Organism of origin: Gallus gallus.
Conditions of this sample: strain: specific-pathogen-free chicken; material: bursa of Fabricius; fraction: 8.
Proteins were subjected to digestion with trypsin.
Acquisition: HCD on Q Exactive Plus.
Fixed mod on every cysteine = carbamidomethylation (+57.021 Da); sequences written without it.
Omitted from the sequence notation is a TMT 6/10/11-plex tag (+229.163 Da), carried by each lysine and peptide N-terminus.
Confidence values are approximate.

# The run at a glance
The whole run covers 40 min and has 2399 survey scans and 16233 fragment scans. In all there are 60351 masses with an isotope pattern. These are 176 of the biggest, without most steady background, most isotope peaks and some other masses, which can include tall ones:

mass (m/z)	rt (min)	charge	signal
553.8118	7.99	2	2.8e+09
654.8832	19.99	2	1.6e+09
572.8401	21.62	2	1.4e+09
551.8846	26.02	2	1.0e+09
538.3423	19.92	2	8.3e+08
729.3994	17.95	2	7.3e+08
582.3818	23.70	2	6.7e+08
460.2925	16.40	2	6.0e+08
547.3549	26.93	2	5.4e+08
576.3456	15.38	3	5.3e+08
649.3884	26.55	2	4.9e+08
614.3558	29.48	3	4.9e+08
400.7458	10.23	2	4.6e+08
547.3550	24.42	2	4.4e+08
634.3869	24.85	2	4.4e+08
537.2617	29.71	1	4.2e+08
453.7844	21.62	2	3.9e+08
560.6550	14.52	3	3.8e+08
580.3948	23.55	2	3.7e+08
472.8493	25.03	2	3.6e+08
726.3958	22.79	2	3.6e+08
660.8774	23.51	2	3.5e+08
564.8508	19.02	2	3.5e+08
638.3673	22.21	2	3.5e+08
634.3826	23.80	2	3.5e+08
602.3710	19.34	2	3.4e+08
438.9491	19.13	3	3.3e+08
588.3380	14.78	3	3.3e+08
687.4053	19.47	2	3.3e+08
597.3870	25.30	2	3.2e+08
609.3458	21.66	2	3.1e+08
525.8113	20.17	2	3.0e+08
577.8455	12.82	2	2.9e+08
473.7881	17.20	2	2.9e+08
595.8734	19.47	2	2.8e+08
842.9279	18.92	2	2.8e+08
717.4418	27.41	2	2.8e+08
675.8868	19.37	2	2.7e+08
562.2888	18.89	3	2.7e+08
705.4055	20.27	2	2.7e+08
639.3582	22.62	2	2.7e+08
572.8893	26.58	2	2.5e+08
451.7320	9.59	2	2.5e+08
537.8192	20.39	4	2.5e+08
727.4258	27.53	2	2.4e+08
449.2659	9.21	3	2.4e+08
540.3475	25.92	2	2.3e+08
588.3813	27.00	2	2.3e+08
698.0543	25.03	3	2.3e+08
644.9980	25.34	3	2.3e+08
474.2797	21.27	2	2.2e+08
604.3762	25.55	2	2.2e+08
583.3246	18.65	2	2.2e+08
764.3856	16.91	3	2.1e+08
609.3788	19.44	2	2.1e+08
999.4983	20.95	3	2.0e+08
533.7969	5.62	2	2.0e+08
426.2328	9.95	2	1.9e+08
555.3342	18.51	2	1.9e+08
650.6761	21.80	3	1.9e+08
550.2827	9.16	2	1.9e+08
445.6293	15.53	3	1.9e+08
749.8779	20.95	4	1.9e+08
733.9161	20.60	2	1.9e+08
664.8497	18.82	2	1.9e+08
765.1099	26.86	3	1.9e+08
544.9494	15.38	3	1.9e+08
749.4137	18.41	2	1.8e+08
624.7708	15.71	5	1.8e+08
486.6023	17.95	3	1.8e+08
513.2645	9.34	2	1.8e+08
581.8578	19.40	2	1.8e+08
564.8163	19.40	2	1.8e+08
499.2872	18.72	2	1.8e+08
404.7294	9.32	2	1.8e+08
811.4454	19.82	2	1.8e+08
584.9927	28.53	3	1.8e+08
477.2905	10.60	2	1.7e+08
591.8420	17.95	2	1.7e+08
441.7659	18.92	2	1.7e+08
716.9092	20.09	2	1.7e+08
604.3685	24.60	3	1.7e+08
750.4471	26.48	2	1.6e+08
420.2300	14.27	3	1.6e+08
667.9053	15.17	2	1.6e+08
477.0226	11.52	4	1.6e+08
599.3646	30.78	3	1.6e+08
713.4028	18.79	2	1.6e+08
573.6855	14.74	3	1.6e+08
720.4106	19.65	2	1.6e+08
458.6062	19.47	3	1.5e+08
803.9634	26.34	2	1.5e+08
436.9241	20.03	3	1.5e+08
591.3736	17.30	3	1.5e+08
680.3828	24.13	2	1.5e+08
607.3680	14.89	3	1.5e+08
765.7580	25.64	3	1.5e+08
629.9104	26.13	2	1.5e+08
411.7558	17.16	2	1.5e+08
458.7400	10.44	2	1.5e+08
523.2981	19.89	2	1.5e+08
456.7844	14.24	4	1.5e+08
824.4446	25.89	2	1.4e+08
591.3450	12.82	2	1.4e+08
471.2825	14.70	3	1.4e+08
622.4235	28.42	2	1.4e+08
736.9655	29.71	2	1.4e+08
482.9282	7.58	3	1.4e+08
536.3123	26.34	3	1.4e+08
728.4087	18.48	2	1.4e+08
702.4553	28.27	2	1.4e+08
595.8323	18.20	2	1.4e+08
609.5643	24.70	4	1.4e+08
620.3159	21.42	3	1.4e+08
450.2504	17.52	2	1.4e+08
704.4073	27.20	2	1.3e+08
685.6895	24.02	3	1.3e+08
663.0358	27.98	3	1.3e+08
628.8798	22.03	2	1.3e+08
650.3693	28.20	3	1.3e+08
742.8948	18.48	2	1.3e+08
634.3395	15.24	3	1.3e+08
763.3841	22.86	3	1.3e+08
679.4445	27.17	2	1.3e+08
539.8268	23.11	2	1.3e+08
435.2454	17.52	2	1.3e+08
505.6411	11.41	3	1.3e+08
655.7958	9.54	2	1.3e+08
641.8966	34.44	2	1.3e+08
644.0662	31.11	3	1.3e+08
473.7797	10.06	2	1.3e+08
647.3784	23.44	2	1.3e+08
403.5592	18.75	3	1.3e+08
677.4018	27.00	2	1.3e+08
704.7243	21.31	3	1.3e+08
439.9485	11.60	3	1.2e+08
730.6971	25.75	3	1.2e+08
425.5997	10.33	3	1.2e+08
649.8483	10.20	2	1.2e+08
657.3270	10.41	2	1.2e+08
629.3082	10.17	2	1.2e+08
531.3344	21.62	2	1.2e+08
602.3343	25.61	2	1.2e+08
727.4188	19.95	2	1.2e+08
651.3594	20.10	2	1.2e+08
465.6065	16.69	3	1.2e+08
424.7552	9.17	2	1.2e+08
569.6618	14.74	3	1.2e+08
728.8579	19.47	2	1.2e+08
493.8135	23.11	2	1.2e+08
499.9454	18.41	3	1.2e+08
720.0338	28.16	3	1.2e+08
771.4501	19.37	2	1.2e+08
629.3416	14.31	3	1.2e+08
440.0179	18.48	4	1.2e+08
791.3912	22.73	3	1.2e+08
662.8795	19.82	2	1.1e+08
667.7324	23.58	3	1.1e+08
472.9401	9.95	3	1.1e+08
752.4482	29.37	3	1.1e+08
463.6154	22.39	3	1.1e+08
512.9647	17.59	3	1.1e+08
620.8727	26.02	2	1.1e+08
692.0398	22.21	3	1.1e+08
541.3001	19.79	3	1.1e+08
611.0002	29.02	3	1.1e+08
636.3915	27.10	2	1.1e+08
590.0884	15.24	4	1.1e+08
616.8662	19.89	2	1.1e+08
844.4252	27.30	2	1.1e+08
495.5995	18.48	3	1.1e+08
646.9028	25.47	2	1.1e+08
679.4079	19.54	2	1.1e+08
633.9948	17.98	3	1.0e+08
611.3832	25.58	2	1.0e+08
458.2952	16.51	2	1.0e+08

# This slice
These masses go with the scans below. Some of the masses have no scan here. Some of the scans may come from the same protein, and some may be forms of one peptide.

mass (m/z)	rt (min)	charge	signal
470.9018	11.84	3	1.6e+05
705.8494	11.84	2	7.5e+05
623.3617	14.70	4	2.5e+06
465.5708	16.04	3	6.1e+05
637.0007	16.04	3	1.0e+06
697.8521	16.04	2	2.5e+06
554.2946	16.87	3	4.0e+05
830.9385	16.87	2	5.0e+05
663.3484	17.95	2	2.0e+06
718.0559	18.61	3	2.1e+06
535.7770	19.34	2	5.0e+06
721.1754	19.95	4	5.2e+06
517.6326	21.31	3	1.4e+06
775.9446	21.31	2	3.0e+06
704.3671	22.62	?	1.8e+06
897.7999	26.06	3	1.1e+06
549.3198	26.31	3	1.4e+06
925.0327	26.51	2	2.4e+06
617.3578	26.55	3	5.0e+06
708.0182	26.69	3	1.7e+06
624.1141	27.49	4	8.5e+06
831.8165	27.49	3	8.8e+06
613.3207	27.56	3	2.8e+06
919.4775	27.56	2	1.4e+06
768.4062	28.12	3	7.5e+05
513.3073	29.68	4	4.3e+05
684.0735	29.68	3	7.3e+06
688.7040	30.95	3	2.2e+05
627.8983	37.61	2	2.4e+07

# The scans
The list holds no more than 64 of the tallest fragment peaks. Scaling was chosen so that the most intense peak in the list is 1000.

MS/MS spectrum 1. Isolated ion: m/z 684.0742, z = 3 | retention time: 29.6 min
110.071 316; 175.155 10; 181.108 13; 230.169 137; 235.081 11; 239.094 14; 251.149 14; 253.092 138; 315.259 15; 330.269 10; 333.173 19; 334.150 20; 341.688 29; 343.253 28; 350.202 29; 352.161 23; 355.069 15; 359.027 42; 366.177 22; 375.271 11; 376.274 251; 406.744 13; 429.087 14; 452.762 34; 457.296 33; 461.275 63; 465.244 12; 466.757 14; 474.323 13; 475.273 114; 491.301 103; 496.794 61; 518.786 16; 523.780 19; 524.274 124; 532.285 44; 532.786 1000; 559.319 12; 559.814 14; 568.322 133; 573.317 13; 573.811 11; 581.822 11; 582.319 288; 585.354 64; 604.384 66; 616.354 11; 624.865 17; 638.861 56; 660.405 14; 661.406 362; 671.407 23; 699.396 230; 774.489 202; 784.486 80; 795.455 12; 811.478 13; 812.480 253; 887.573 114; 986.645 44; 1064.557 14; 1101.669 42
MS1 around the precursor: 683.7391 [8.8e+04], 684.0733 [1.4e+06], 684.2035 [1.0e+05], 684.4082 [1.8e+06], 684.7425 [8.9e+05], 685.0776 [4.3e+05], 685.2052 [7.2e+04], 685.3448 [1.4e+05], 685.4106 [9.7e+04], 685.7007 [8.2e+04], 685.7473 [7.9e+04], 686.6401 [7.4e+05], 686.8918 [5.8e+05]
Interpreted peaks: [(532.786, "b7++"), (661.406, "y4"), (110.071, "Imm-H"), (582.319, "b8++"), (812.480, "b5"), (376.274, "y1"), (699.396, "b4"), (774.489, "y5"), (253.092, "internal-HD"), (230.169, "cleaved tag"), (568.322, "b3-NH3"), (524.274, "b7-NH3++"), (887.573, "y6"), (475.273, "b6++"), (491.301, "y2"), (784.486, "a5"), (604.384, "y3"), (585.354, "b3"), (638.861, "b9++"), (986.645, "y7"), (1101.669, "y8"), (457.296, "b2"), (343.253, "b1"), (352.161, "internal-HDV"), (366.177, "internal-LHD"), (523.780, "b7-H2O++"), (315.259, "a1"), (466.757, "b6-NH3++"), (251.149, "internal-LH"), (1064.557, "b7"), (573.317, "b8-H2O++"), (465.244, "internal-LHDV"), (795.455, "b5-NH3"), (573.811, "b8-NH3++")]
Peptide: LNQNLHDVLLGLDK
Estimated confidence: firm, 99%
Lower-ranked matches: none in contention
Protein: Myc box-dependent-interacting protein 1 (BIN1, A0A8V0ZE73)

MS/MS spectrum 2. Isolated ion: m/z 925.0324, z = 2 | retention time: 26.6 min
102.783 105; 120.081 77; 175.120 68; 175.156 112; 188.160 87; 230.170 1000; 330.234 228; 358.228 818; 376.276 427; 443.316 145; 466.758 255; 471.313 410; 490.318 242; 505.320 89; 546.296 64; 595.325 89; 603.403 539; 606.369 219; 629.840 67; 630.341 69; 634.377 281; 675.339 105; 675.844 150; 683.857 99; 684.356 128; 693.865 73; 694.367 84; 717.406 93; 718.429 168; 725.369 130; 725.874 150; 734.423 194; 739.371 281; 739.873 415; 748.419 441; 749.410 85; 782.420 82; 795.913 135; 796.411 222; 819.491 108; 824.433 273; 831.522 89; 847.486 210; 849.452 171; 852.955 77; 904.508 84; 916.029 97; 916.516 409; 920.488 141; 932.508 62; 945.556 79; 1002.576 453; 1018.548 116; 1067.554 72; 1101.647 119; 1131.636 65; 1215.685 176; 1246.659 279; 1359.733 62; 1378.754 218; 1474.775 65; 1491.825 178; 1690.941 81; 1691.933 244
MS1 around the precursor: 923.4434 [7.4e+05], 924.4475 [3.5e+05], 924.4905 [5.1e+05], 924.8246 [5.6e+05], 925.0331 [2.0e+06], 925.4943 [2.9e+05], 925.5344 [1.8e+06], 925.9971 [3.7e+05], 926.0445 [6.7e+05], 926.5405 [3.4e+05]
Interpreted peaks: [(230.170, "cleaved tag"), (358.228, "b1"), (603.403, "y3"), (1002.576, "y7"), (748.419, "b4"), (376.276, "y1"), (471.313, "b2"), (916.516, "precursor-NH3++"), (634.377, "b3"), (1246.659, "b9"), (490.318, "y2"), (330.234, "a1"), (1378.754, "y10"), (847.486, "b5"), (1491.825, "y11"), (1215.685, "y9"), (718.429, "y4"), (443.316, "a2"), (1101.647, "y8"), (1018.548, "b7"), (819.491, "a5"), (916.029, "precursor-H2O++"), (904.508, "b6"), (945.556, "y6"), (1131.636, "b8")]
Peptide: QIYNVGNLDLNK
Estimated confidence: firm, 99%
Lower-ranked matches: none in contention
Protein: ATP-dependent RNA helicase (DDX18, A0A8V0ZNU6)

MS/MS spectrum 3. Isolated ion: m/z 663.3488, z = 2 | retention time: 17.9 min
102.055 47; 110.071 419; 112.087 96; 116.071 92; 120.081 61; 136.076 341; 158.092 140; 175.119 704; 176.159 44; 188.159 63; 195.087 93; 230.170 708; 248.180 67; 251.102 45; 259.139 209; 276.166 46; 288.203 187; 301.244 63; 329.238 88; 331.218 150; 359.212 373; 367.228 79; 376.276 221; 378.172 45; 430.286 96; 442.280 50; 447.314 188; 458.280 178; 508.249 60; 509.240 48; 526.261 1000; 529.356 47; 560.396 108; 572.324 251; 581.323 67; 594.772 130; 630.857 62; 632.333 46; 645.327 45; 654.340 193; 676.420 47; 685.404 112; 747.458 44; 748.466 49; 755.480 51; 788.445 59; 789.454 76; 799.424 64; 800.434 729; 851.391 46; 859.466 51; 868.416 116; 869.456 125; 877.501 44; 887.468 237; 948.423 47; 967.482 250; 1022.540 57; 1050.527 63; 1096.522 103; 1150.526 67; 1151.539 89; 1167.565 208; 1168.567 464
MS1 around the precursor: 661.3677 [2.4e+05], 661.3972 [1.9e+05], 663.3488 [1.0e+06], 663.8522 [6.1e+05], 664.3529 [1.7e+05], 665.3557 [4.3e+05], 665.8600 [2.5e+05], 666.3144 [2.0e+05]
Interpreted peaks: [(526.261, "y4"), (800.434, "b5"), (230.170, "cleaved tag"), (175.119, "y1"), (359.212, "b1"), (136.076, "Imm-Y"), (572.324, "b3"), (967.482, "y8"), (887.468, "b6"), (259.139, "y2-NH3"), (654.340, "precursor-H2O++"), (458.280, "b2"), (331.218, "a1"), (158.092, "y1-NH3"), (869.456, "b6-H2O"), (868.416, "y7"), (685.404, "b4"), (112.087, "Imm-R-NH3"), (430.286, "a2"), (1050.527, "b7"), (508.249, "y4-H2O"), (1022.540, "a7"), (859.466, "a6"), (509.240, "y4-NH3"), (102.055, "Imm-E"), (276.166, "y2"), (851.391, "y7-NH3"), (251.102, "internal-SY")]
Peptide: EVNLDSYTR
Estimated confidence: firm, 99%
Lower-ranked matches: none in contention
Protein: Regulator of G protein signaling 3 RGS3L isoform (Q7SYH9)

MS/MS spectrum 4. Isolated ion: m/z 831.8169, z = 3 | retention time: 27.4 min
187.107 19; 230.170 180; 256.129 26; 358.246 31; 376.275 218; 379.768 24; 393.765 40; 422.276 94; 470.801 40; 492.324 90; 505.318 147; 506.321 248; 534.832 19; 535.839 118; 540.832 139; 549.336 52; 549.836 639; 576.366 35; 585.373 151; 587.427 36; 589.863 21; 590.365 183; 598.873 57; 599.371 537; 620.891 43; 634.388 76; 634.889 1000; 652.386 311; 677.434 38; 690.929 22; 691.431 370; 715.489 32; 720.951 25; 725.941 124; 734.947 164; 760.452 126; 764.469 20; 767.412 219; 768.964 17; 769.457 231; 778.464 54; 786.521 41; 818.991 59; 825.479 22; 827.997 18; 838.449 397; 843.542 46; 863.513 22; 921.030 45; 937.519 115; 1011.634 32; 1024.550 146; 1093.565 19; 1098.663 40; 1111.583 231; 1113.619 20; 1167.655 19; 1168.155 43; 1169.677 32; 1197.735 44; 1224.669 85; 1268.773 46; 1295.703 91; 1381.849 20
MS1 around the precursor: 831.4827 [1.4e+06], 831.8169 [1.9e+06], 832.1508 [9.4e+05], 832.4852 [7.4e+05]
Interpreted peaks: [(634.889, "b9++"), (549.836, "b7++"), (599.371, "b8++"), (838.449, "y5"), (691.431, "b10++"), (652.386, "y3"), (506.321, "b6++"), (1111.583, "y8"), (769.457, "b12-H2O++"), (767.412, "y4"), (376.275, "y1"), (590.365, "b8-H2O++"), (230.170, "cleaved tag"), (734.947, "b11++"), (505.318, "y2"), (1024.550, "y7"), (540.832, "b7-H2O++"), (725.941, "b11-H2O++"), (937.519, "y6"), (422.276, "b4++"), (1295.703, "y10"), (1224.669, "y9"), (818.991, "b13-H2O++"), (778.464, "b12++"), (843.542, "b4"), (1268.773, "b9"), (921.030, "b15++"), (1197.735, "b8"), (786.521, "b3"), (1098.663, "b7"), (393.765, "b3++"), (470.801, "b5++"), (587.427, "b1"), (1011.634, "b6"), (715.489, "b2"), (358.246, "b2++"), (256.129, "internal-PAS"), (825.479, "precursor-H2O+++"), (863.513, "b14++"), (1381.849, "b10"), (1093.565, "y8-H2O"), (187.107, "internal-SV"), (827.997, "b13++")]
Peptide: KQAGPASVALSSVADFEK as its M+1 isotope
Estimated confidence: firm, 99%
Lower-ranked matches: none in contention
Protein: Protein disulfide-isomerase A3 (PDIA3, Q8JG64)

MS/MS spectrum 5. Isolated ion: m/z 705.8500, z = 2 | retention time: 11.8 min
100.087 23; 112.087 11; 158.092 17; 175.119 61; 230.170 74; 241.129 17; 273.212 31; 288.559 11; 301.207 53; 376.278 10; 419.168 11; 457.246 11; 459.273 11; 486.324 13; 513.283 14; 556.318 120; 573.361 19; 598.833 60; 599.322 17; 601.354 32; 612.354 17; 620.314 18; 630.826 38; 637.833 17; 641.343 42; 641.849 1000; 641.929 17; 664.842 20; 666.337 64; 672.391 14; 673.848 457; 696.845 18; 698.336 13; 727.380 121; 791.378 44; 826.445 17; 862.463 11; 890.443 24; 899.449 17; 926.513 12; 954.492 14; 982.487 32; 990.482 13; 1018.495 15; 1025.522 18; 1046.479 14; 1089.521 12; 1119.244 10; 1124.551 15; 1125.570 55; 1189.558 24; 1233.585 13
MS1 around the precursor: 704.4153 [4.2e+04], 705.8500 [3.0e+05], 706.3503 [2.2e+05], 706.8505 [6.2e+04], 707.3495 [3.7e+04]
Interpreted peaks: [(673.848, "precursor-CH4SO++"), (727.380, "b5-CH4SO"), (556.318, "y5-CH4SO"), (230.170, "cleaved tag"), (175.119, "y1"), (301.207, "b1"), (791.378, "b5"), (273.212, "a1"), (890.443, "b6"), (620.314, "y5"), (696.845, "precursor-H2O++"), (899.449, "y8-CH4SO"), (158.092, "y1-NH3"), (826.445, "b6-CH4SO"), (612.354, "b4-CH4SO"), (1018.495, "b7"), (513.283, "b3-CH4SO"), (457.246, "y4-CH4SO"), (112.087, "Imm-R-NH3")]
Peptide: AM[+15.9949]EVDVQAM[+15.9949]R
Estimated confidence: good, 90%
Lower-ranked matches: none in contention
Protein: sphinganine-1-phosphate aldolase (SGPL1, A0A8V0ZCP9)

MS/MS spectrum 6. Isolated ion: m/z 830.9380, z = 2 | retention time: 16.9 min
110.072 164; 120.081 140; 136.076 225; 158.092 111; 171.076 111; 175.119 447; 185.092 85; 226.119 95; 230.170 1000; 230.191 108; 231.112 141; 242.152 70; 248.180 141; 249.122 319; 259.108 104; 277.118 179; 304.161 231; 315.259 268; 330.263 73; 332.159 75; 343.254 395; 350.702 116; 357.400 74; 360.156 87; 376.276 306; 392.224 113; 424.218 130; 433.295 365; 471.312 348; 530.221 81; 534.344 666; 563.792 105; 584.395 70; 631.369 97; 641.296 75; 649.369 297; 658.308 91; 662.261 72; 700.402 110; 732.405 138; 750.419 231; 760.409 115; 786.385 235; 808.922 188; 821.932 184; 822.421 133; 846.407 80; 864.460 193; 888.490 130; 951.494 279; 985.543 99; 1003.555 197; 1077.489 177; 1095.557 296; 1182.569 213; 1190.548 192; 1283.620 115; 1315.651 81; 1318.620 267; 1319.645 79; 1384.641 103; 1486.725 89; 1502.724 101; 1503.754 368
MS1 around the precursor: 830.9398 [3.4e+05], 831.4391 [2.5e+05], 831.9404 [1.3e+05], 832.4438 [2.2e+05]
Interpreted peaks: [(230.170, "cleaved tag"), (175.119, "y1"), (343.254, "b1"), (471.312, "b2"), (315.259, "a1"), (1318.620, "y12"), (304.161, "y2"), (1003.555, "b8"), (821.932, "precursor-H2O++"), (1077.489, "y10"), (822.421, "precursor-NH3++"), (158.092, "y1-NH3"), (985.543, "b8-H2O"), (658.308, "y5"), (584.395, "b3")]
Peptide: LQLGSSSTPQEER
Estimated confidence: good, 90%
Lower-ranked matches: none in contention
Protein: Autophagy and beclin 1 regulator 1 (AMBRA1, A0A8V1A264)

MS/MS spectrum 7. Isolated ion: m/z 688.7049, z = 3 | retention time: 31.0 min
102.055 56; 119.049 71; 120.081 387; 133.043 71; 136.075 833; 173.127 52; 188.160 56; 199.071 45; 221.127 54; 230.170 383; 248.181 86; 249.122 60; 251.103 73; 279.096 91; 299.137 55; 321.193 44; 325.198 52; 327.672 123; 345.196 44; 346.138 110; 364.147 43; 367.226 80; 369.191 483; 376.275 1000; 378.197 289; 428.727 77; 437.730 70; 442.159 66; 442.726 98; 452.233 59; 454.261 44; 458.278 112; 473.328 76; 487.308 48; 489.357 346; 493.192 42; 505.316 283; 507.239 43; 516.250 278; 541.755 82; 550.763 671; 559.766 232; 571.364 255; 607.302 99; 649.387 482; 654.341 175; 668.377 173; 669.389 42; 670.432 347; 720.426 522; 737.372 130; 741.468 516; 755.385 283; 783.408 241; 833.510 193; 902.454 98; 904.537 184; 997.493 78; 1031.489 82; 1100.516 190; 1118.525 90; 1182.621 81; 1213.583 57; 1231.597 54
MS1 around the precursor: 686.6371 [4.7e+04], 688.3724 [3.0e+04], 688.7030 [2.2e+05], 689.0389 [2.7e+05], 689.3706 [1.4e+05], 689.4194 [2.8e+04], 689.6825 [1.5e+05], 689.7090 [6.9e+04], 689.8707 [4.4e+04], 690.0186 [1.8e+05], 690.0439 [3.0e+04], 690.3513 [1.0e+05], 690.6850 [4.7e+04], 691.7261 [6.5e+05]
Interpreted peaks: [(376.275, "y1"), (136.075, "Imm-Y"), (741.468, "b5"), (230.170, "cleaved tag"), (670.432, "b4"), (505.316, "y2"), (571.364, "b3"), (783.408, "y4"), (904.537, "b6"), (668.377, "y3"), (458.278, "b2"), (1182.621, "b8"), (997.493, "y6"), (442.159, "internal-YYD"), (102.055, "Imm-E"), (487.308, "y2-H2O"), (345.196, "b1"), (493.192, "internal-YDVD")]
Peptide: DLLVAYYDVDYEK
Estimated confidence: firm, 99%
Lower-ranked matches: none in contention
Protein: Protein disulfide-isomerase A3 (PDIA3, Q8JG64)

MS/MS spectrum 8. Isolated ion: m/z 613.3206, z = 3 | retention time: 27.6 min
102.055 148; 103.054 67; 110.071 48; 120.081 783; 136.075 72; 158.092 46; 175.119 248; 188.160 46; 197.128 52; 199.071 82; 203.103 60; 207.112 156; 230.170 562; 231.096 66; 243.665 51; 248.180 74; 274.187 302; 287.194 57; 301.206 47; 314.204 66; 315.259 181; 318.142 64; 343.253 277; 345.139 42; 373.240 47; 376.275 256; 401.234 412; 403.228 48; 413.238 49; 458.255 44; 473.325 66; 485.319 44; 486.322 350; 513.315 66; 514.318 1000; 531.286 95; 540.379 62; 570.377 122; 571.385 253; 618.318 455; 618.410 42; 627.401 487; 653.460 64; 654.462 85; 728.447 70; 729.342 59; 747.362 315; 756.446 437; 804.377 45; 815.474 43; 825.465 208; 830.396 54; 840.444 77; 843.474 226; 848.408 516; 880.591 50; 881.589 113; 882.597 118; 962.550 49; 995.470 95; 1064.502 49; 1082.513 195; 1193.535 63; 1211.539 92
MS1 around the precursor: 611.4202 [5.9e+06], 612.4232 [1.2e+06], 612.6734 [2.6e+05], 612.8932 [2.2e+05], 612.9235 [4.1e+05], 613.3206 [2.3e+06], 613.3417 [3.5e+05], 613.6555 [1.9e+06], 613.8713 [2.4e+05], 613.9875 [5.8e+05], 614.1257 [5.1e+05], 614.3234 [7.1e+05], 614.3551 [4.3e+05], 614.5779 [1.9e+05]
Interpreted peaks: [(514.318, "b3"), (120.081, "Imm-F"), (230.170, "cleaved tag"), (848.408, "y7"), (627.401, "b4"), (618.318, "y5"), (756.446, "b5"), (401.234, "b2"), (486.322, "a3"), (747.362, "y6"), (274.187, "y2"), (175.119, "y1"), (843.474, "b6"), (825.465, "b6-H2O"), (1082.513, "y9"), (102.055, "Imm-E"), (995.470, "y8"), (531.286, "y4"), (1211.539, "y10"), (728.447, "a5"), (231.096, "internal-TE"), (1193.535, "y10-H2O"), (203.103, "internal-TE-CO"), (729.342, "y6-H2O"), (287.194, "b1"), (830.396, "y7-H2O"), (1064.502, "y9-H2O"), (403.228, "y3"), (373.240, "a2"), (158.092, "y1-NH3"), (345.139, "internal-ESQ")]
Peptide: GNILESFTESQEVR
Estimated confidence: firm, 99%
Lower-ranked matches: none in contention
Protein: Tubulin-specific chaperone D (TBCD, Q5ZI87)

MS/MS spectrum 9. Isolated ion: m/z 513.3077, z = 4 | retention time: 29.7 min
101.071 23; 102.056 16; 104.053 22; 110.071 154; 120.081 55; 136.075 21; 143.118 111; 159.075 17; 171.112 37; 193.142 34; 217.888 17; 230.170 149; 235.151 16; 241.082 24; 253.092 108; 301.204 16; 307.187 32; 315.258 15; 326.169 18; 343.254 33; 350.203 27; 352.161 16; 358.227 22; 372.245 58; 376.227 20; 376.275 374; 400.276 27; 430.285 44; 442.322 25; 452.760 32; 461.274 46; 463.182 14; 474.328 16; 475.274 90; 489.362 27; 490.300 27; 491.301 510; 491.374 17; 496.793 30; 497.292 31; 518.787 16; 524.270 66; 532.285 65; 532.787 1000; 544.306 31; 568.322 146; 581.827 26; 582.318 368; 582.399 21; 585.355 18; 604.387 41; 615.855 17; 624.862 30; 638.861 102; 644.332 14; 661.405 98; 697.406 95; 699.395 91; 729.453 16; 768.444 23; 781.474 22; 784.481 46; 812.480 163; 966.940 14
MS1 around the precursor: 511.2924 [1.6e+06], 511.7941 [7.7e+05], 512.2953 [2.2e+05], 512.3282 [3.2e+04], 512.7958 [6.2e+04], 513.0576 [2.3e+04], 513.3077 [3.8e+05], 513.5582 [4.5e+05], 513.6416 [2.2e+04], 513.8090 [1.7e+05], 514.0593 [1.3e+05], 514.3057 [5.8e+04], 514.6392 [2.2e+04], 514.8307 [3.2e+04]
Same neutral mass as scan 1, at another charge and at about the same time. Recurring here: that scan's b6++, b7++, b8++, b9++, y1, y2, y3 and y4.
Interpreted peaks: [(532.787, "b7++"), (491.301, "y2"), (376.275, "y1"), (582.318, "b8++"), (812.480, "b5"), (110.071, "Imm-H"), (230.170, "cleaved tag"), (568.322, "b3-NH3"), (143.118, "internal-LG-CO"), (253.092, "internal-HD"), (638.861, "b9++"), (661.405, "y4"), (699.395, "b4"), (475.274, "b6++"), (524.270, "b7-NH3++"), (784.481, "a5"), (604.387, "y3"), (171.112, "internal-LG"), (343.254, "b1"), (101.071, "Imm-Q"), (585.355, "b3"), (352.161, "internal-HDV"), (315.258, "a1")]
Peptide: LNQNLHDVLLGLDK
Estimated confidence: firm, 99%
Lower-ranked matches: none in contention
Protein: Myc box-dependent-interacting protein 1 (BIN1, A0A8V0ZE73)

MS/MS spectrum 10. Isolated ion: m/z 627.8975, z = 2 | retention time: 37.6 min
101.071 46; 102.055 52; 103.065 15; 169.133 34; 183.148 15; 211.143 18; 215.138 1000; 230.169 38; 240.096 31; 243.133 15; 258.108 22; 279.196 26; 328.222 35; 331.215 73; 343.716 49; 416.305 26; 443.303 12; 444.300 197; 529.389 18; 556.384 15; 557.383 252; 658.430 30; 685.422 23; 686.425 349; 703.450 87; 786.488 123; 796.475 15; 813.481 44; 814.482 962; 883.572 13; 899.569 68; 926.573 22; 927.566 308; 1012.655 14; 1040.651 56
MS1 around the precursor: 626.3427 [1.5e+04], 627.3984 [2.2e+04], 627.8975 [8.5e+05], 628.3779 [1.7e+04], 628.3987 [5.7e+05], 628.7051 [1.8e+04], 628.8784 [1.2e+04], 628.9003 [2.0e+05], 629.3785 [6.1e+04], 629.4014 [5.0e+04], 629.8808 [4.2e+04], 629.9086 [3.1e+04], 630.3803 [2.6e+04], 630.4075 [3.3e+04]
Interpreted peaks: [(215.138, "y2"), (814.482, "b5"), (686.425, "b4"), (927.566, "b6"), (557.383, "b3"), (444.300, "b2"), (786.488, "a5"), (331.215, "b1"), (899.569, "a6"), (1040.651, "b7"), (102.055, "Imm-E"), (101.071, "Imm-Q"), (230.169, "cleaved tag"), (328.222, "y3"), (240.096, "internal-EQ-H2O"), (658.430, "a4"), (416.305, "a2"), (258.108, "internal-EQ"), (529.389, "a3"), (211.143, "internal-LP"), (183.148, "internal-LP-CO"), (243.133, "internal-LE"), (796.475, "b5-H2O"), (1012.655, "a7")]
Peptide: TILEQILPV
Estimated confidence: firm, 99%
Lower-ranked matches: none in contention
Protein: DnaJ heat shock protein family (Hsp40) member B1 (DNAJB1, A0A3Q2UAA1)

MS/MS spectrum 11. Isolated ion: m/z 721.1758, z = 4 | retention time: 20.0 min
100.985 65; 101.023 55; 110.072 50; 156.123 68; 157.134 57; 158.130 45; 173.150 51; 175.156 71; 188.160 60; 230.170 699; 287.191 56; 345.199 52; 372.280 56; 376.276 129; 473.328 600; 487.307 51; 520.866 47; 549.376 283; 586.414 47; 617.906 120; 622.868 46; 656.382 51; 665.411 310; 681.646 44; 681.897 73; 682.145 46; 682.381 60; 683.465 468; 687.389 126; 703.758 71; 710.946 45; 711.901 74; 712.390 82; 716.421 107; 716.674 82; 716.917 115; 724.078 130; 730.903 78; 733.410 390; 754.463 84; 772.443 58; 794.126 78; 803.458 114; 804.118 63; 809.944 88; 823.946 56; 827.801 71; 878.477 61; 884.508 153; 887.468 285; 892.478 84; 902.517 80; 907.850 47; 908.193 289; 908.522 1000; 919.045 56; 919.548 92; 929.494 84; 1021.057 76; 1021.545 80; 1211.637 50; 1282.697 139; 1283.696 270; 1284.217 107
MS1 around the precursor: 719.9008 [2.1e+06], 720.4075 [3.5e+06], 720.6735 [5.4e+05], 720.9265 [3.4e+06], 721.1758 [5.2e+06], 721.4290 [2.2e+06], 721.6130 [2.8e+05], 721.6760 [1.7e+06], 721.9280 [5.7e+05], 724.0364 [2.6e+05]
Interpreted peaks: -
Peptide: no confident match

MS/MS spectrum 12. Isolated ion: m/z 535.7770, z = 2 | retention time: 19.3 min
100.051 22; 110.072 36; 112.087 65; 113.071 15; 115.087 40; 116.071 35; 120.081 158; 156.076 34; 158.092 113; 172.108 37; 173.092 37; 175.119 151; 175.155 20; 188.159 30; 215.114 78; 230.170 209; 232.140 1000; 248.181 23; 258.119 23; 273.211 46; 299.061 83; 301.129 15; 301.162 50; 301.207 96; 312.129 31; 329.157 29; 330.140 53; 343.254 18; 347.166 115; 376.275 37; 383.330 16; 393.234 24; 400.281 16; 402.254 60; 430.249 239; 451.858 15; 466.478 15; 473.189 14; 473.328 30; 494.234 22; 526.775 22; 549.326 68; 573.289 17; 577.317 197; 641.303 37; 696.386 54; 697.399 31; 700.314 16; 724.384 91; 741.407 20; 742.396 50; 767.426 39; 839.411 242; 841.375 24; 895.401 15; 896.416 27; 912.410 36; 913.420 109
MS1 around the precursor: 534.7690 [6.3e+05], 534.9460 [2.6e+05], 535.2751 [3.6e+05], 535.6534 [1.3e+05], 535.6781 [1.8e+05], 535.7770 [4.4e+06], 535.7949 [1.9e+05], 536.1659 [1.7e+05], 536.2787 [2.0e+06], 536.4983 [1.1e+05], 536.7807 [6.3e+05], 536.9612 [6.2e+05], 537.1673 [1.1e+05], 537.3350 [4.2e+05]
Interpreted peaks: [(232.140, "y2"), (839.411, "b5"), (430.249, "b2"), (230.170, "cleaved tag"), (577.317, "b3"), (120.081, "Imm-F"), (175.119, "y1"), (347.166, "y3"), (158.092, "y1-NH3"), (301.207, "b1"), (724.384, "b4"), (215.114, "y2-NH3"), (549.326, "a3"), (112.087, "Imm-R-NH3"), (402.254, "a2"), (696.386, "a4"), (330.140, "y3-NH3"), (273.211, "a1"), (641.303, "y5"), (329.157, "y3-H2O"), (494.234, "y4"), (526.775, "precursor-H2O++")]
Peptide: AEFFDGR
Estimated confidence: firm, 99%
Lower-ranked matches: none in contention
Protein: DnaJ heat shock protein family (Hsp40) member B1 (DNAJB1, A0A3Q2UAA1)

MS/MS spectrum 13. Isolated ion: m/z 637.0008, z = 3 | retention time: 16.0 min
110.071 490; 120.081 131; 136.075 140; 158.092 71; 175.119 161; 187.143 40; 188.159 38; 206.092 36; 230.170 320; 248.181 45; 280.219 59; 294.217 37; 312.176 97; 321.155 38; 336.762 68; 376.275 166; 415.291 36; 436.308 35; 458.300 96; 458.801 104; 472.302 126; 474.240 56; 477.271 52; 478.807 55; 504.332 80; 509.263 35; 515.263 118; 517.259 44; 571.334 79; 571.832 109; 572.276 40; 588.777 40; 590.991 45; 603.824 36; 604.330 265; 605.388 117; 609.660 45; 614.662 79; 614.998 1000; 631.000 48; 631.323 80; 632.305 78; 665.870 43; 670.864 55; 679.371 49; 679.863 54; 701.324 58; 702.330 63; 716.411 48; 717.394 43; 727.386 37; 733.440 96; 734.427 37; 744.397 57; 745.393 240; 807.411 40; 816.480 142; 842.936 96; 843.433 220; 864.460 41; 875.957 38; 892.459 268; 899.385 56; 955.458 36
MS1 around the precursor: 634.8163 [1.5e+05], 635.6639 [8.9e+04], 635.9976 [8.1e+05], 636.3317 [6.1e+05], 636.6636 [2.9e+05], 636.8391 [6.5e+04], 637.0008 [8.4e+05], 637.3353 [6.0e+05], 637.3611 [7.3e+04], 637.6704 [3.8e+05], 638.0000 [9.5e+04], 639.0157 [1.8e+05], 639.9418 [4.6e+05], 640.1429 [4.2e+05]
Interpreted peaks: [(110.071, "Imm-H"), (230.170, "cleaved tag"), (892.459, "b6"), (745.393, "b5"), (376.275, "y1"), (816.480, "y5-CH4SO"), (120.081, "Imm-F"), (515.263, "b7++"), (605.388, "y3"), (733.440, "y4"), (631.323, "precursor-NH3+++"), (504.332, "y2"), (632.305, "b4"), (474.240, "b2"), (477.271, "y6-CH4SO++"), (716.411, "y4-NH3"), (631.000, "precursor-H2O+++"), (717.394, "a5"), (864.460, "a6"), (588.777, "b8++"), (727.386, "b5-H2O"), (509.263, "y6++")]
Peptide: EDGTLFHM[+15.9949]QTQK
Estimated confidence: firm, 99%
Lower-ranked matches: none in contention
Protein: Polypeptide N-acetylgalactosaminyltransferase (GALNT12, A0A8V0XT35)

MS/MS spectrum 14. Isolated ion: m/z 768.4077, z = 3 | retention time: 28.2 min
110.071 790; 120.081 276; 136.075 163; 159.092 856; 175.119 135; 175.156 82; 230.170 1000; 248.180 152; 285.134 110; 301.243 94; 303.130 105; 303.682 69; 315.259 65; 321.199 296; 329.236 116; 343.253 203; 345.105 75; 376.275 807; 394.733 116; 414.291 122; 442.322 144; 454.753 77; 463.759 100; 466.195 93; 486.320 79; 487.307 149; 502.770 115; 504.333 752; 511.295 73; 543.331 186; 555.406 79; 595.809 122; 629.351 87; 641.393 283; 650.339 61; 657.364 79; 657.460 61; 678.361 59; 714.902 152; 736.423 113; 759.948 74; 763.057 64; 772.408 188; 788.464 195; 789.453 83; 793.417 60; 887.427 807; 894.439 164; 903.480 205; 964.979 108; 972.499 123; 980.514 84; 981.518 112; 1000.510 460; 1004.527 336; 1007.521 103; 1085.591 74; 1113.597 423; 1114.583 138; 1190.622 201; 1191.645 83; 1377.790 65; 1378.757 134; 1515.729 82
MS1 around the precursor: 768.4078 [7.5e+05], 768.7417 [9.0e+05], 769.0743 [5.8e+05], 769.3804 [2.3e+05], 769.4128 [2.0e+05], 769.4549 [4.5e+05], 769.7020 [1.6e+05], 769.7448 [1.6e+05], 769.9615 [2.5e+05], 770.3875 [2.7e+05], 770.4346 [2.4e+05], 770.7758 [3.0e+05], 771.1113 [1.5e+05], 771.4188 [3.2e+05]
Interpreted peaks: [(230.170, "cleaved tag"), (159.092, "Imm-W"), (376.275, "y1"), (887.427, "b6"), (110.071, "Imm-H"), (504.333, "y2"), (1000.510, "b7"), (1113.597, "b8"), (1004.527, "y6"), (321.199, "y3++"), (641.393, "y3"), (120.081, "Imm-F"), (903.480, "y5"), (343.253, "b1"), (1190.622, "y7"), (788.464, "y4"), (772.408, "b5"), (543.331, "b3"), (487.307, "y2-NH3"), (595.809, "y7++"), (414.291, "b2"), (394.733, "y4++"), (502.770, "y6++"), (285.134, "internal-FH"), (486.320, "y2-H2O"), (345.105, "internal-NN[+0.9840]D"), (315.259, "a1")]
Peptide: IAENN[+0.9840]DLLWTDFHQK
Estimated confidence: good, 90%
Lower-ranked matches: IAEN[+0.9840]NDLLWTDFHQK (speculative, 5%)
The fragments leave the site open.
Protein: Myc box-dependent-interacting protein 1 (BIN1, A0A8V0ZE73)

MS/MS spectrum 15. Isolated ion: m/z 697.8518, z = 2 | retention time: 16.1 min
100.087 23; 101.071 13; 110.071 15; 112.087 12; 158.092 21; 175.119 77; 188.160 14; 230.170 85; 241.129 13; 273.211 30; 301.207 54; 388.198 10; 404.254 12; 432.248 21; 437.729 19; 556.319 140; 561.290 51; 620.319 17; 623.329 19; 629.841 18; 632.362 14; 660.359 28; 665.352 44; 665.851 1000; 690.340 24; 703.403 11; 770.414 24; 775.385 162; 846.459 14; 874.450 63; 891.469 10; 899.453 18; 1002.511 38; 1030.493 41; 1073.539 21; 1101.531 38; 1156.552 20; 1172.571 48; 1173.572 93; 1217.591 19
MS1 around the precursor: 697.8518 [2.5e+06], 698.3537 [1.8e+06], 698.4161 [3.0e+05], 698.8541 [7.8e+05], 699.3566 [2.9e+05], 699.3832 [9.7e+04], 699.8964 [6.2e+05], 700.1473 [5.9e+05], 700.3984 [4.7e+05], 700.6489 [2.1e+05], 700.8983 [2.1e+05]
Against scan 5, the neutral mass is about 16.00 Da lighter. The peaks in common include scan 5's b1, y1 and y5. Moved by the same mass: scan 5's b5 to 775.385, b6 to 874.450, b7 to 1002.511.
Interpreted peaks: [(665.851, "precursor-CH4SO++"), (775.385, "b5"), (556.319, "y5-CH4SO"), (230.170, "cleaved tag"), (175.119, "y1"), (874.450, "b6"), (301.207, "b1"), (561.290, "b3"), (1030.493, "y9-CH4SO"), (1002.511, "b7"), (273.211, "a1"), (660.359, "b4"), (770.414, "y7-CH4SO"), (1073.539, "b8"), (432.248, "b2"), (158.092, "y1-NH3"), (899.453, "y8-CH4SO"), (620.319, "y5"), (846.459, "a6"), (632.362, "a4"), (101.071, "Imm-Q"), (112.087, "Imm-R-NH3"), (404.254, "a2")]
Peptide: AMEVDVQAM[+15.9949]R
Estimated confidence: firm, 99%
Lower-ranked matches: none in contention
Protein: sphinganine-1-phosphate aldolase (SGPL1, A0A8V0ZCP9)

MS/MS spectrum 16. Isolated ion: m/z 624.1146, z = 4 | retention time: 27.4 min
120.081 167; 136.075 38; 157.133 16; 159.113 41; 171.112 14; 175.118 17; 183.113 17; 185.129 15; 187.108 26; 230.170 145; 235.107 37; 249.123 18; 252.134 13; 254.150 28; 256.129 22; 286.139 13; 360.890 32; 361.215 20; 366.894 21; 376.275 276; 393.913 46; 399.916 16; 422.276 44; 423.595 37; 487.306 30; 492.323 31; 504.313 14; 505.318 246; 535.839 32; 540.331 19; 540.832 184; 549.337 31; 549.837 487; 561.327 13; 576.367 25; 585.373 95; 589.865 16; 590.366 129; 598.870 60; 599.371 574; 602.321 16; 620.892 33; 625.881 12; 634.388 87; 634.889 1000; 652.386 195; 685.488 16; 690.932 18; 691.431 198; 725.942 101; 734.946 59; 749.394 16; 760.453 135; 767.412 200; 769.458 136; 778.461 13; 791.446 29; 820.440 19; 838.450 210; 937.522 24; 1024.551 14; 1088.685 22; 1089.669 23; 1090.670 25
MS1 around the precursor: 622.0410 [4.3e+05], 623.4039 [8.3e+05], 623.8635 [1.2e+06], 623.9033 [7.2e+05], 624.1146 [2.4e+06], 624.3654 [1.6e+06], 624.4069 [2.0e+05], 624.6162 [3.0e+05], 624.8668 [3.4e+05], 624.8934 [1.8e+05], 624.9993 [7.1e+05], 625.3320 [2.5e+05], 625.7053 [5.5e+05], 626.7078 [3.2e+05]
Interpreted peaks: [(634.889, "b9++"), (599.371, "b8++"), (549.837, "b7++"), (376.275, "y1"), (505.318, "y2"), (838.450, "y5"), (767.412, "y4"), (691.431, "b10++"), (652.386, "y3"), (540.832, "b7-H2O++"), (120.081, "Imm-F"), (230.170, "cleaved tag"), (769.458, "b12-H2O++"), (590.366, "b8-H2O++"), (725.942, "b11-H2O++"), (734.946, "b11++"), (422.276, "b4++"), (159.113, "internal-SV-CO"), (487.306, "y2-H2O"), (187.108, "internal-SV"), (937.522, "y6"), (256.129, "internal-PAS"), (820.440, "y5-H2O"), (157.133, "internal-AL-CO"), (185.129, "internal-AL"), (1024.551, "y7"), (171.112, "internal-VA"), (778.461, "b12++"), (286.139, "internal-VAD"), (625.881, "b9-H2O++")]
Peptide: KQAGPASVALSSVADFEK as its M+1 isotope
Estimated confidence: firm, 99%
Lower-ranked matches: none in contention
Protein: Protein disulfide-isomerase A3 (PDIA3, Q8JG64)

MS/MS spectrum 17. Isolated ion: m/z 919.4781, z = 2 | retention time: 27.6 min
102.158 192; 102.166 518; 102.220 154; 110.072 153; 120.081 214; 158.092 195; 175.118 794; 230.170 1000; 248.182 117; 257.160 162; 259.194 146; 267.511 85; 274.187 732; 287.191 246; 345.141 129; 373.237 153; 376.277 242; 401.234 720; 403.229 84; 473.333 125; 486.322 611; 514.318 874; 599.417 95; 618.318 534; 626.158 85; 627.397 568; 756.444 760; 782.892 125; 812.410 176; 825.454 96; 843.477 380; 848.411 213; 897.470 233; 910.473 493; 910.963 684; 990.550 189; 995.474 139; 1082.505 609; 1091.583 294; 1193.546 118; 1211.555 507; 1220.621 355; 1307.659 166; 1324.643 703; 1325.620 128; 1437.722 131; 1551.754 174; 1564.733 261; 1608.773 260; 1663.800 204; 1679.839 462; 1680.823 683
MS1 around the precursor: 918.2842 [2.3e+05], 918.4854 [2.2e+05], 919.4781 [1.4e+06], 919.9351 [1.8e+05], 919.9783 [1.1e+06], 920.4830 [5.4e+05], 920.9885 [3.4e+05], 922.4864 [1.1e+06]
Same neutral mass as scan 8, in a different charge state and at about the same time. The peaks in common include that scan's y1, y2, y3, y5, y7, y8, y9 and y10.
Interpreted peaks: [(230.170, "cleaved tag"), (514.318, "b3"), (175.118, "y1"), (756.444, "b5"), (274.187, "y2"), (401.234, "b2"), (1324.643, "y11"), (910.963, "precursor-NH3++"), (486.322, "a3"), (1082.505, "y9"), (627.397, "b4"), (618.318, "y5"), (1211.555, "y10"), (910.473, "precursor-H2O++"), (843.477, "b6"), (1220.621, "b9"), (1091.583, "b8"), (287.191, "b1"), (120.081, "Imm-F"), (848.411, "y7"), (158.092, "y1-NH3"), (990.550, "b7"), (1551.754, "y13"), (1307.659, "b10"), (257.160, "y2-NH3"), (373.237, "a2"), (259.194, "a1"), (995.474, "y8"), (1437.722, "y12"), (345.141, "internal-ESQ"), (1193.546, "y10-H2O"), (825.454, "b6-H2O"), (403.229, "y3")]
Peptide: GNILESFTESQEVR
Estimated confidence: firm, 99%
Lower-ranked matches: none in contention
Protein: Tubulin-specific chaperone D (TBCD, Q5ZI87)

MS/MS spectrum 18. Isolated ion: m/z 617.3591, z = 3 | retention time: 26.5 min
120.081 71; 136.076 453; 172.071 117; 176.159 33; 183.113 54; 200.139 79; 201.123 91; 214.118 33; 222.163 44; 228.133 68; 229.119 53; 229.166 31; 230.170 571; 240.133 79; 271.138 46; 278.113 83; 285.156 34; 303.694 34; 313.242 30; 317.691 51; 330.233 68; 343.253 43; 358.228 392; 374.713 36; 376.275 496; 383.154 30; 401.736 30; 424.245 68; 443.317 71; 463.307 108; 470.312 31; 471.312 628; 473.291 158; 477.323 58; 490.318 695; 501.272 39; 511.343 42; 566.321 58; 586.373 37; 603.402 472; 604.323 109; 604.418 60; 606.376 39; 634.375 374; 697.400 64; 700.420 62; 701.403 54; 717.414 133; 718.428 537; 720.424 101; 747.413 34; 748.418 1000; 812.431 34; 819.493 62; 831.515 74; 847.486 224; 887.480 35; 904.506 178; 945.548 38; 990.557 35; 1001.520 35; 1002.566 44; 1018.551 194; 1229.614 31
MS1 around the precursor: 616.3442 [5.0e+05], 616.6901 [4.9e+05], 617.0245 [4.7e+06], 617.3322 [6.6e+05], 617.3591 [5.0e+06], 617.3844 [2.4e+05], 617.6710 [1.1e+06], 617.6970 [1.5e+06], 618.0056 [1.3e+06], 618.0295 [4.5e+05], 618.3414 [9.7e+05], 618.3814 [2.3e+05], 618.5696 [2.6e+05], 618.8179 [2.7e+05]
Interpreted peaks: [(748.418, "b4"), (490.318, "y2"), (471.312, "b2"), (230.170, "cleaved tag"), (718.428, "y4"), (376.275, "y1"), (603.402, "y3"), (136.076, "Imm-Y"), (358.228, "b1"), (634.375, "b3"), (847.486, "b5"), (1018.551, "b7"), (904.506, "b6"), (172.071, "internal-GN"), (720.424, "a4"), (201.123, "internal-LD-CO"), (278.113, "internal-YN"), (200.139, "internal-NL-CO"), (831.515, "y5"), (443.317, "a2"), (228.133, "internal-NL"), (330.233, "a1"), (819.493, "a5"), (700.420, "y4-H2O"), (701.403, "y4-NH3"), (229.119, "internal-LD"), (271.138, "internal-NVG"), (606.376, "a3"), (945.548, "y6"), (586.373, "y3-NH3"), (887.480, "b6-NH3"), (1001.520, "b7-NH3"), (990.557, "a7"), (285.156, "internal-GNL"), (214.118, "internal-NV")]
Peptide: QIYNVGNLDLNK as its M+1 isotope
Estimated confidence: firm, 99%
Lower-ranked matches: none in contention
Protein: ATP-dependent RNA helicase (DDX18, A0A8V0ZNU6)

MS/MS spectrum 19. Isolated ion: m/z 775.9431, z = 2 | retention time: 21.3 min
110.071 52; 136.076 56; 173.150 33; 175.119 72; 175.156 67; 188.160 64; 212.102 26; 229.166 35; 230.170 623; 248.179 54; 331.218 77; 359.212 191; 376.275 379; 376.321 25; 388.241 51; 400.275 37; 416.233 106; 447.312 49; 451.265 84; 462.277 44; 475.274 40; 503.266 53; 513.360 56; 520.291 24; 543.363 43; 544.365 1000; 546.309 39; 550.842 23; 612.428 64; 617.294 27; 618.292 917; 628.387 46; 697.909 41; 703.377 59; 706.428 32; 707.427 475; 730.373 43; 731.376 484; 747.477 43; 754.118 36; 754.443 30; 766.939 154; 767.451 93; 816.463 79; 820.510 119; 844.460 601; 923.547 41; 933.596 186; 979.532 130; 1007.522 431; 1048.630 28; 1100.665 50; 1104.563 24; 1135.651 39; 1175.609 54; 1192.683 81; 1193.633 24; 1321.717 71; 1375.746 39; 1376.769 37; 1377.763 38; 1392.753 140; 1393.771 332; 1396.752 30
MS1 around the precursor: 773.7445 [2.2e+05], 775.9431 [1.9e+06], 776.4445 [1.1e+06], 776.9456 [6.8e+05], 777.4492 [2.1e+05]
Interpreted peaks: [(544.365, "y3"), (618.292, "b4"), (230.170, "cleaved tag"), (844.460, "b6"), (731.376, "b5"), (707.427, "y4"), (1007.522, "b7"), (376.275, "y1"), (359.212, "b1"), (933.596, "y6"), (766.939, "precursor-H2O++"), (979.532, "a7"), (820.510, "y5"), (416.233, "b2"), (1192.683, "y9"), (816.463, "a6"), (331.218, "a1"), (703.377, "a5"), (136.076, "Imm-Y"), (1175.609, "b9"), (503.266, "b3"), (388.241, "a2"), (447.312, "y2"), (475.274, "a3"), (1135.651, "y8"), (1048.630, "y7")]
Peptide: EGSDIIYPAK
Estimated confidence: firm, 99%
Lower-ranked matches: none in contention
Protein: DnaJ heat shock protein family (Hsp40) member B1 (DNAJB1, A0A3Q2UAA1)

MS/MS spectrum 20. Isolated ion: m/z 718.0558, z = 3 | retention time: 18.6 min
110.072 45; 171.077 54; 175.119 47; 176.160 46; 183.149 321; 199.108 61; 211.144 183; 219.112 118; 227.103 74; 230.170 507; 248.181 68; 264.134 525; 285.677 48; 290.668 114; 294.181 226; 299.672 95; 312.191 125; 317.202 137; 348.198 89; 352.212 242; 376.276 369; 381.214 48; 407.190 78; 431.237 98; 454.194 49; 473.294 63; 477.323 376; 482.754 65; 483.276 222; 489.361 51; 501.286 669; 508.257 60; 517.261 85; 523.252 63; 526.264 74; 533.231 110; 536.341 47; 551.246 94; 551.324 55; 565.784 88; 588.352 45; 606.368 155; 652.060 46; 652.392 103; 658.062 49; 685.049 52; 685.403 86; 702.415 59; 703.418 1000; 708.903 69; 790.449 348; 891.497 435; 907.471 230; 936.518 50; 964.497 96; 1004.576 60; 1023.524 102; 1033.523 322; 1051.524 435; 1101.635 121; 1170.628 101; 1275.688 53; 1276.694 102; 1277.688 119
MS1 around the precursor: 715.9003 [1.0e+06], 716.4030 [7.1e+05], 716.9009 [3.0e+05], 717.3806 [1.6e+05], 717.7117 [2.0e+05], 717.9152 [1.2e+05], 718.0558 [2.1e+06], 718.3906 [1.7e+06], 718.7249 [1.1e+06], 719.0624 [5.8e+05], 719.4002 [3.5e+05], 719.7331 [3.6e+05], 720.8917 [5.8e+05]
Interpreted peaks: [(703.418, "y4"), (501.286, "b3"), (230.170, "cleaved tag"), (891.497, "y6"), (1051.524, "b9"), (477.323, "y2"), (376.276, "y1"), (790.449, "y5"), (1033.523, "b9-H2O"), (183.149, "internal-PI-CO"), (352.212, "y4++"), (907.471, "b7"), (294.181, "internal-PIT-H2O"), (483.276, "b3-H2O"), (211.144, "internal-PI"), (606.368, "y3"), (317.202, "b1"), (312.191, "internal-PIT"), (1101.635, "y8"), (1023.524, "a9"), (964.497, "b8"), (551.246, "internal-PPPDGS"), (685.403, "y4-H2O"), (407.190, "internal-PPPD"), (227.103, "internal-PE"), (473.294, "a3"), (199.108, "internal-PE-CO"), (1004.576, "y7"), (551.324, "y8++"), (454.194, "internal-PPDGS"), (588.352, "y3-H2O")]
Peptide: SPSPPPDGSPITSPETK
Estimated confidence: firm, 99%
Lower-ranked matches: none in contention
Protein: Myc box-dependent-interacting protein 1 (BIN1, A0A8V0ZE73)

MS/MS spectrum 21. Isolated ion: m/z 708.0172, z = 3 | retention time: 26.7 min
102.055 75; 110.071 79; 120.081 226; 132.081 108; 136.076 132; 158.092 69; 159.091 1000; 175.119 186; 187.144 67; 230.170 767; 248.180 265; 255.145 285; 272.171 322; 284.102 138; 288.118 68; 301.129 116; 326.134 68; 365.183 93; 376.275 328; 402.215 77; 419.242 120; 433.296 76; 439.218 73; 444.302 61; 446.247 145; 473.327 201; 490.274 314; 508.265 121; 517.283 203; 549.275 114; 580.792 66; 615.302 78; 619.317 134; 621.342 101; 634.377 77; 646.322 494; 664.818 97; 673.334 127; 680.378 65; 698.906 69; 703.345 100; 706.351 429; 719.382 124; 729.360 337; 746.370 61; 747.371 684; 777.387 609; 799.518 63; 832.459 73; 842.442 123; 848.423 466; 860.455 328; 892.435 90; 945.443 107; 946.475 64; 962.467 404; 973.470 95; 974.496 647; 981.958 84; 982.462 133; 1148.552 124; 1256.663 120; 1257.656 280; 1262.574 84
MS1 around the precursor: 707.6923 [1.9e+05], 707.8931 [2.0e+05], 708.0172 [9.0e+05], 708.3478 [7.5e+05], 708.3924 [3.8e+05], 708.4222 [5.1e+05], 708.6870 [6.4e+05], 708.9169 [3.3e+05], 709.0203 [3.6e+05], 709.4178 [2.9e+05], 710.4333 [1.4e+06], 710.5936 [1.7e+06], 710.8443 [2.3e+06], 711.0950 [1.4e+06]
Interpreted peaks: [(159.091, "Imm-W"), (230.170, "cleaved tag"), (747.371, "b5"), (974.496, "b7"), (777.387, "y7"), (646.322, "b4"), (848.423, "y8"), (706.351, "y6"), (962.467, "y9"), (729.360, "b5-H2O"), (860.455, "b6"), (272.171, "y2"), (490.274, "y4"), (255.145, "y2-NH3"), (120.081, "Imm-F"), (517.283, "b3"), (175.119, "y1"), (446.247, "b2"), (619.317, "y5"), (1148.552, "y10"), (842.442, "b6-H2O"), (419.242, "y3"), (301.129, "internal-NW"), (945.443, "y9-NH3"), (402.215, "y3-NH3"), (102.055, "Imm-E"), (832.459, "a6"), (158.092, "y1-NH3"), (288.118, "internal-ASE")]
Peptide: SEAETLNWNAASEAFPR
Estimated confidence: firm, 99%
Lower-ranked matches: none in contention
Protein: Tubulin-specific chaperone D (TBCD, Q5ZI87)

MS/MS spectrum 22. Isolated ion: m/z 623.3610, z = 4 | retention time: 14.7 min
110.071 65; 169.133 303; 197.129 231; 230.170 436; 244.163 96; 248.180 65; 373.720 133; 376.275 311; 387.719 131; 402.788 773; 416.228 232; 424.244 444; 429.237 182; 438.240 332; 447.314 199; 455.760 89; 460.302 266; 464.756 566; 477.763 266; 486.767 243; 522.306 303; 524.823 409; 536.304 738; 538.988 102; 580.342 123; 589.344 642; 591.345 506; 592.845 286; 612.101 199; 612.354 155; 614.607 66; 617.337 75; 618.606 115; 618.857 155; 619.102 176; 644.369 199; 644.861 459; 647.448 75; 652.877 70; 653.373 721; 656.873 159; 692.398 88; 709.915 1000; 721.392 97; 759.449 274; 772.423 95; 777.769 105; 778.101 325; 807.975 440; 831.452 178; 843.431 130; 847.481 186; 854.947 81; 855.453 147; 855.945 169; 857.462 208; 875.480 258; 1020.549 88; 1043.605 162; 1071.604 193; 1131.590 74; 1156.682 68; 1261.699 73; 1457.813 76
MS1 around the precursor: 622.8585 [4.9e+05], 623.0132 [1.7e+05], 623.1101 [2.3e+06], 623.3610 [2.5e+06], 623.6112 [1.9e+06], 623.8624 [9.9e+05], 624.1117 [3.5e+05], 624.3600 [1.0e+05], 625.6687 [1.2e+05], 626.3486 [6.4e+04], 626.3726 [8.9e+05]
Interpreted peaks: [(709.915, "y8++"), (402.788, "y3++"), (536.304, "b8++"), (653.373, "y7++"), (589.344, "y6++"), (644.861, "y7-NH3++"), (807.975, "y10++"), (230.170, "cleaved tag"), (524.823, "y5++"), (438.240, "b6++"), (376.275, "y1"), (169.133, "internal-PV-CO"), (592.845, "b9++"), (759.449, "y9++"), (477.763, "b7-H2O++"), (460.302, "y4++"), (875.480, "b6"), (486.767, "b7++"), (197.129, "internal-PV"), (857.462, "b6-H2O"), (447.314, "y2"), (644.369, "y7-H2O++"), (1071.604, "b8"), (847.481, "a6"), (429.237, "b6-H2O++"), (619.102, "precursor-NH3++++ isotope"), (1043.605, "a8"), (656.873, "b10++"), (618.857, "precursor-NH3++++"), (387.719, "b5++"), (843.431, "b13++"), (580.342, "y6-H2O++"), (618.606, "precursor-H2O++++"), (538.988, "y10+++"), (721.392, "b11++")]
Peptide: REATSTPVLQEEDKAK as its M+1 isotope
Estimated confidence: firm, 99%
Lower-ranked matches: none in contention
Protein: Protein disulfide-isomerase A3 (PDIA3, Q8JG64)

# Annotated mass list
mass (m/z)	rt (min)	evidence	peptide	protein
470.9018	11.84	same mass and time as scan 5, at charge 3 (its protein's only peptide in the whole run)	AM[+15.9949]EVDVQAM[+15.9949]R	SGPL1 (rests on one peptide)
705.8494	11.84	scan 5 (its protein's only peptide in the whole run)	AM[+15.9949]EVDVQAM[+15.9949]R	SGPL1 (rests on one peptide)
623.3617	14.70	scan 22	REATSTPVLQEEDKAK as its M+1 isotope	PDIA3
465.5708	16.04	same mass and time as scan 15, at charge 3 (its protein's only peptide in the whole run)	AMEVDVQAM[+15.9949]R	SGPL1 (rests on one peptide)
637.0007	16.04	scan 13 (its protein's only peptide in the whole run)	EDGTLFHM[+15.9949]QTQK	GALNT12 (rests on one peptide)
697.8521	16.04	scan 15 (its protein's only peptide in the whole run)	AMEVDVQAM[+15.9949]R	SGPL1 (rests on one peptide)
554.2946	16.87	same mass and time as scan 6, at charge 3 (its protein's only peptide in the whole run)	LQLGSSSTPQEER	AMBRA1 (rests on one peptide)
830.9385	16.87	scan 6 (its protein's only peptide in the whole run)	LQLGSSSTPQEER	AMBRA1 (rests on one peptide)
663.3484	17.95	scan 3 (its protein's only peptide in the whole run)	EVNLDSYTR	Regulator of G protein signaling 3 RGS3L isoform (Q7SYH9) (rests on one peptide)
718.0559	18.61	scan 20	SPSPPPDGSPITSPETK	BIN1
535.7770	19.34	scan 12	AEFFDGR	DNAJB1
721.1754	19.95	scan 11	unlabelled	-
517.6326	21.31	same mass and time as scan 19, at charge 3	EGSDIIYPAK	DNAJB1
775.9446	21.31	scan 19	EGSDIIYPAK	DNAJB1
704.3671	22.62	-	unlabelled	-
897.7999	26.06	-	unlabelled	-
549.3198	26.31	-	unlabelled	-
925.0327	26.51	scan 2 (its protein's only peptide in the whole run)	QIYNVGNLDLNK	DDX18 (rests on one peptide)
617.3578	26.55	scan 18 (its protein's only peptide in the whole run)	QIYNVGNLDLNK as its M+1 isotope	DDX18 (rests on one peptide)
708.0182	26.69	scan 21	SEAETLNWNAASEAFPR	TBCD
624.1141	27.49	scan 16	KQAGPASVALSSVADFEK as its M+1 isotope	PDIA3
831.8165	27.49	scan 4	KQAGPASVALSSVADFEK as its M+1 isotope	PDIA3
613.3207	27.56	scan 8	GNILESFTESQEVR	TBCD
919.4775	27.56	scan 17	GNILESFTESQEVR	TBCD
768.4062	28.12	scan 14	IAENN[+0.9840]DLLWTDFHQK (site uncertain)	BIN1
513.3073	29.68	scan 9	LNQNLHDVLLGLDK	BIN1
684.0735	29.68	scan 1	LNQNLHDVLLGLDK	BIN1
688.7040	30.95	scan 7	DLLVAYYDVDYEK	PDIA3
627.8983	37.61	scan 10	TILEQILPV	DNAJB1

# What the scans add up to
- Scans 1, 9, 14 and 20: 3 peptides of Myc box-dependent-interacting protein 1 (BIN1, A0A8V0ZE73). These scans cover residues 103-117, 259-272 and 311-327 of its 575 residues.
- Scans 4, 7, 16 and 22: 3 peptides of Protein disulfide-isomerase A3 (PDIA3, Q8JG64). These scans cover residues 128-145, 257-269 and 480-495 of its 505 residues.
- Scans 8, 17 and 21: 2 peptides of Tubulin-specific chaperone D (TBCD, Q5ZI87). These scans cover residues 25-38 and 956-972 of its 1019 residues.
- Scans 10, 12 and 19: 3 peptides of DnaJ heat shock protein family (Hsp40) member B1 (DNAJB1, A0A3Q2UAA1). These scans cover residues 102-108, 248-257 and 330-338 of its 338 residues.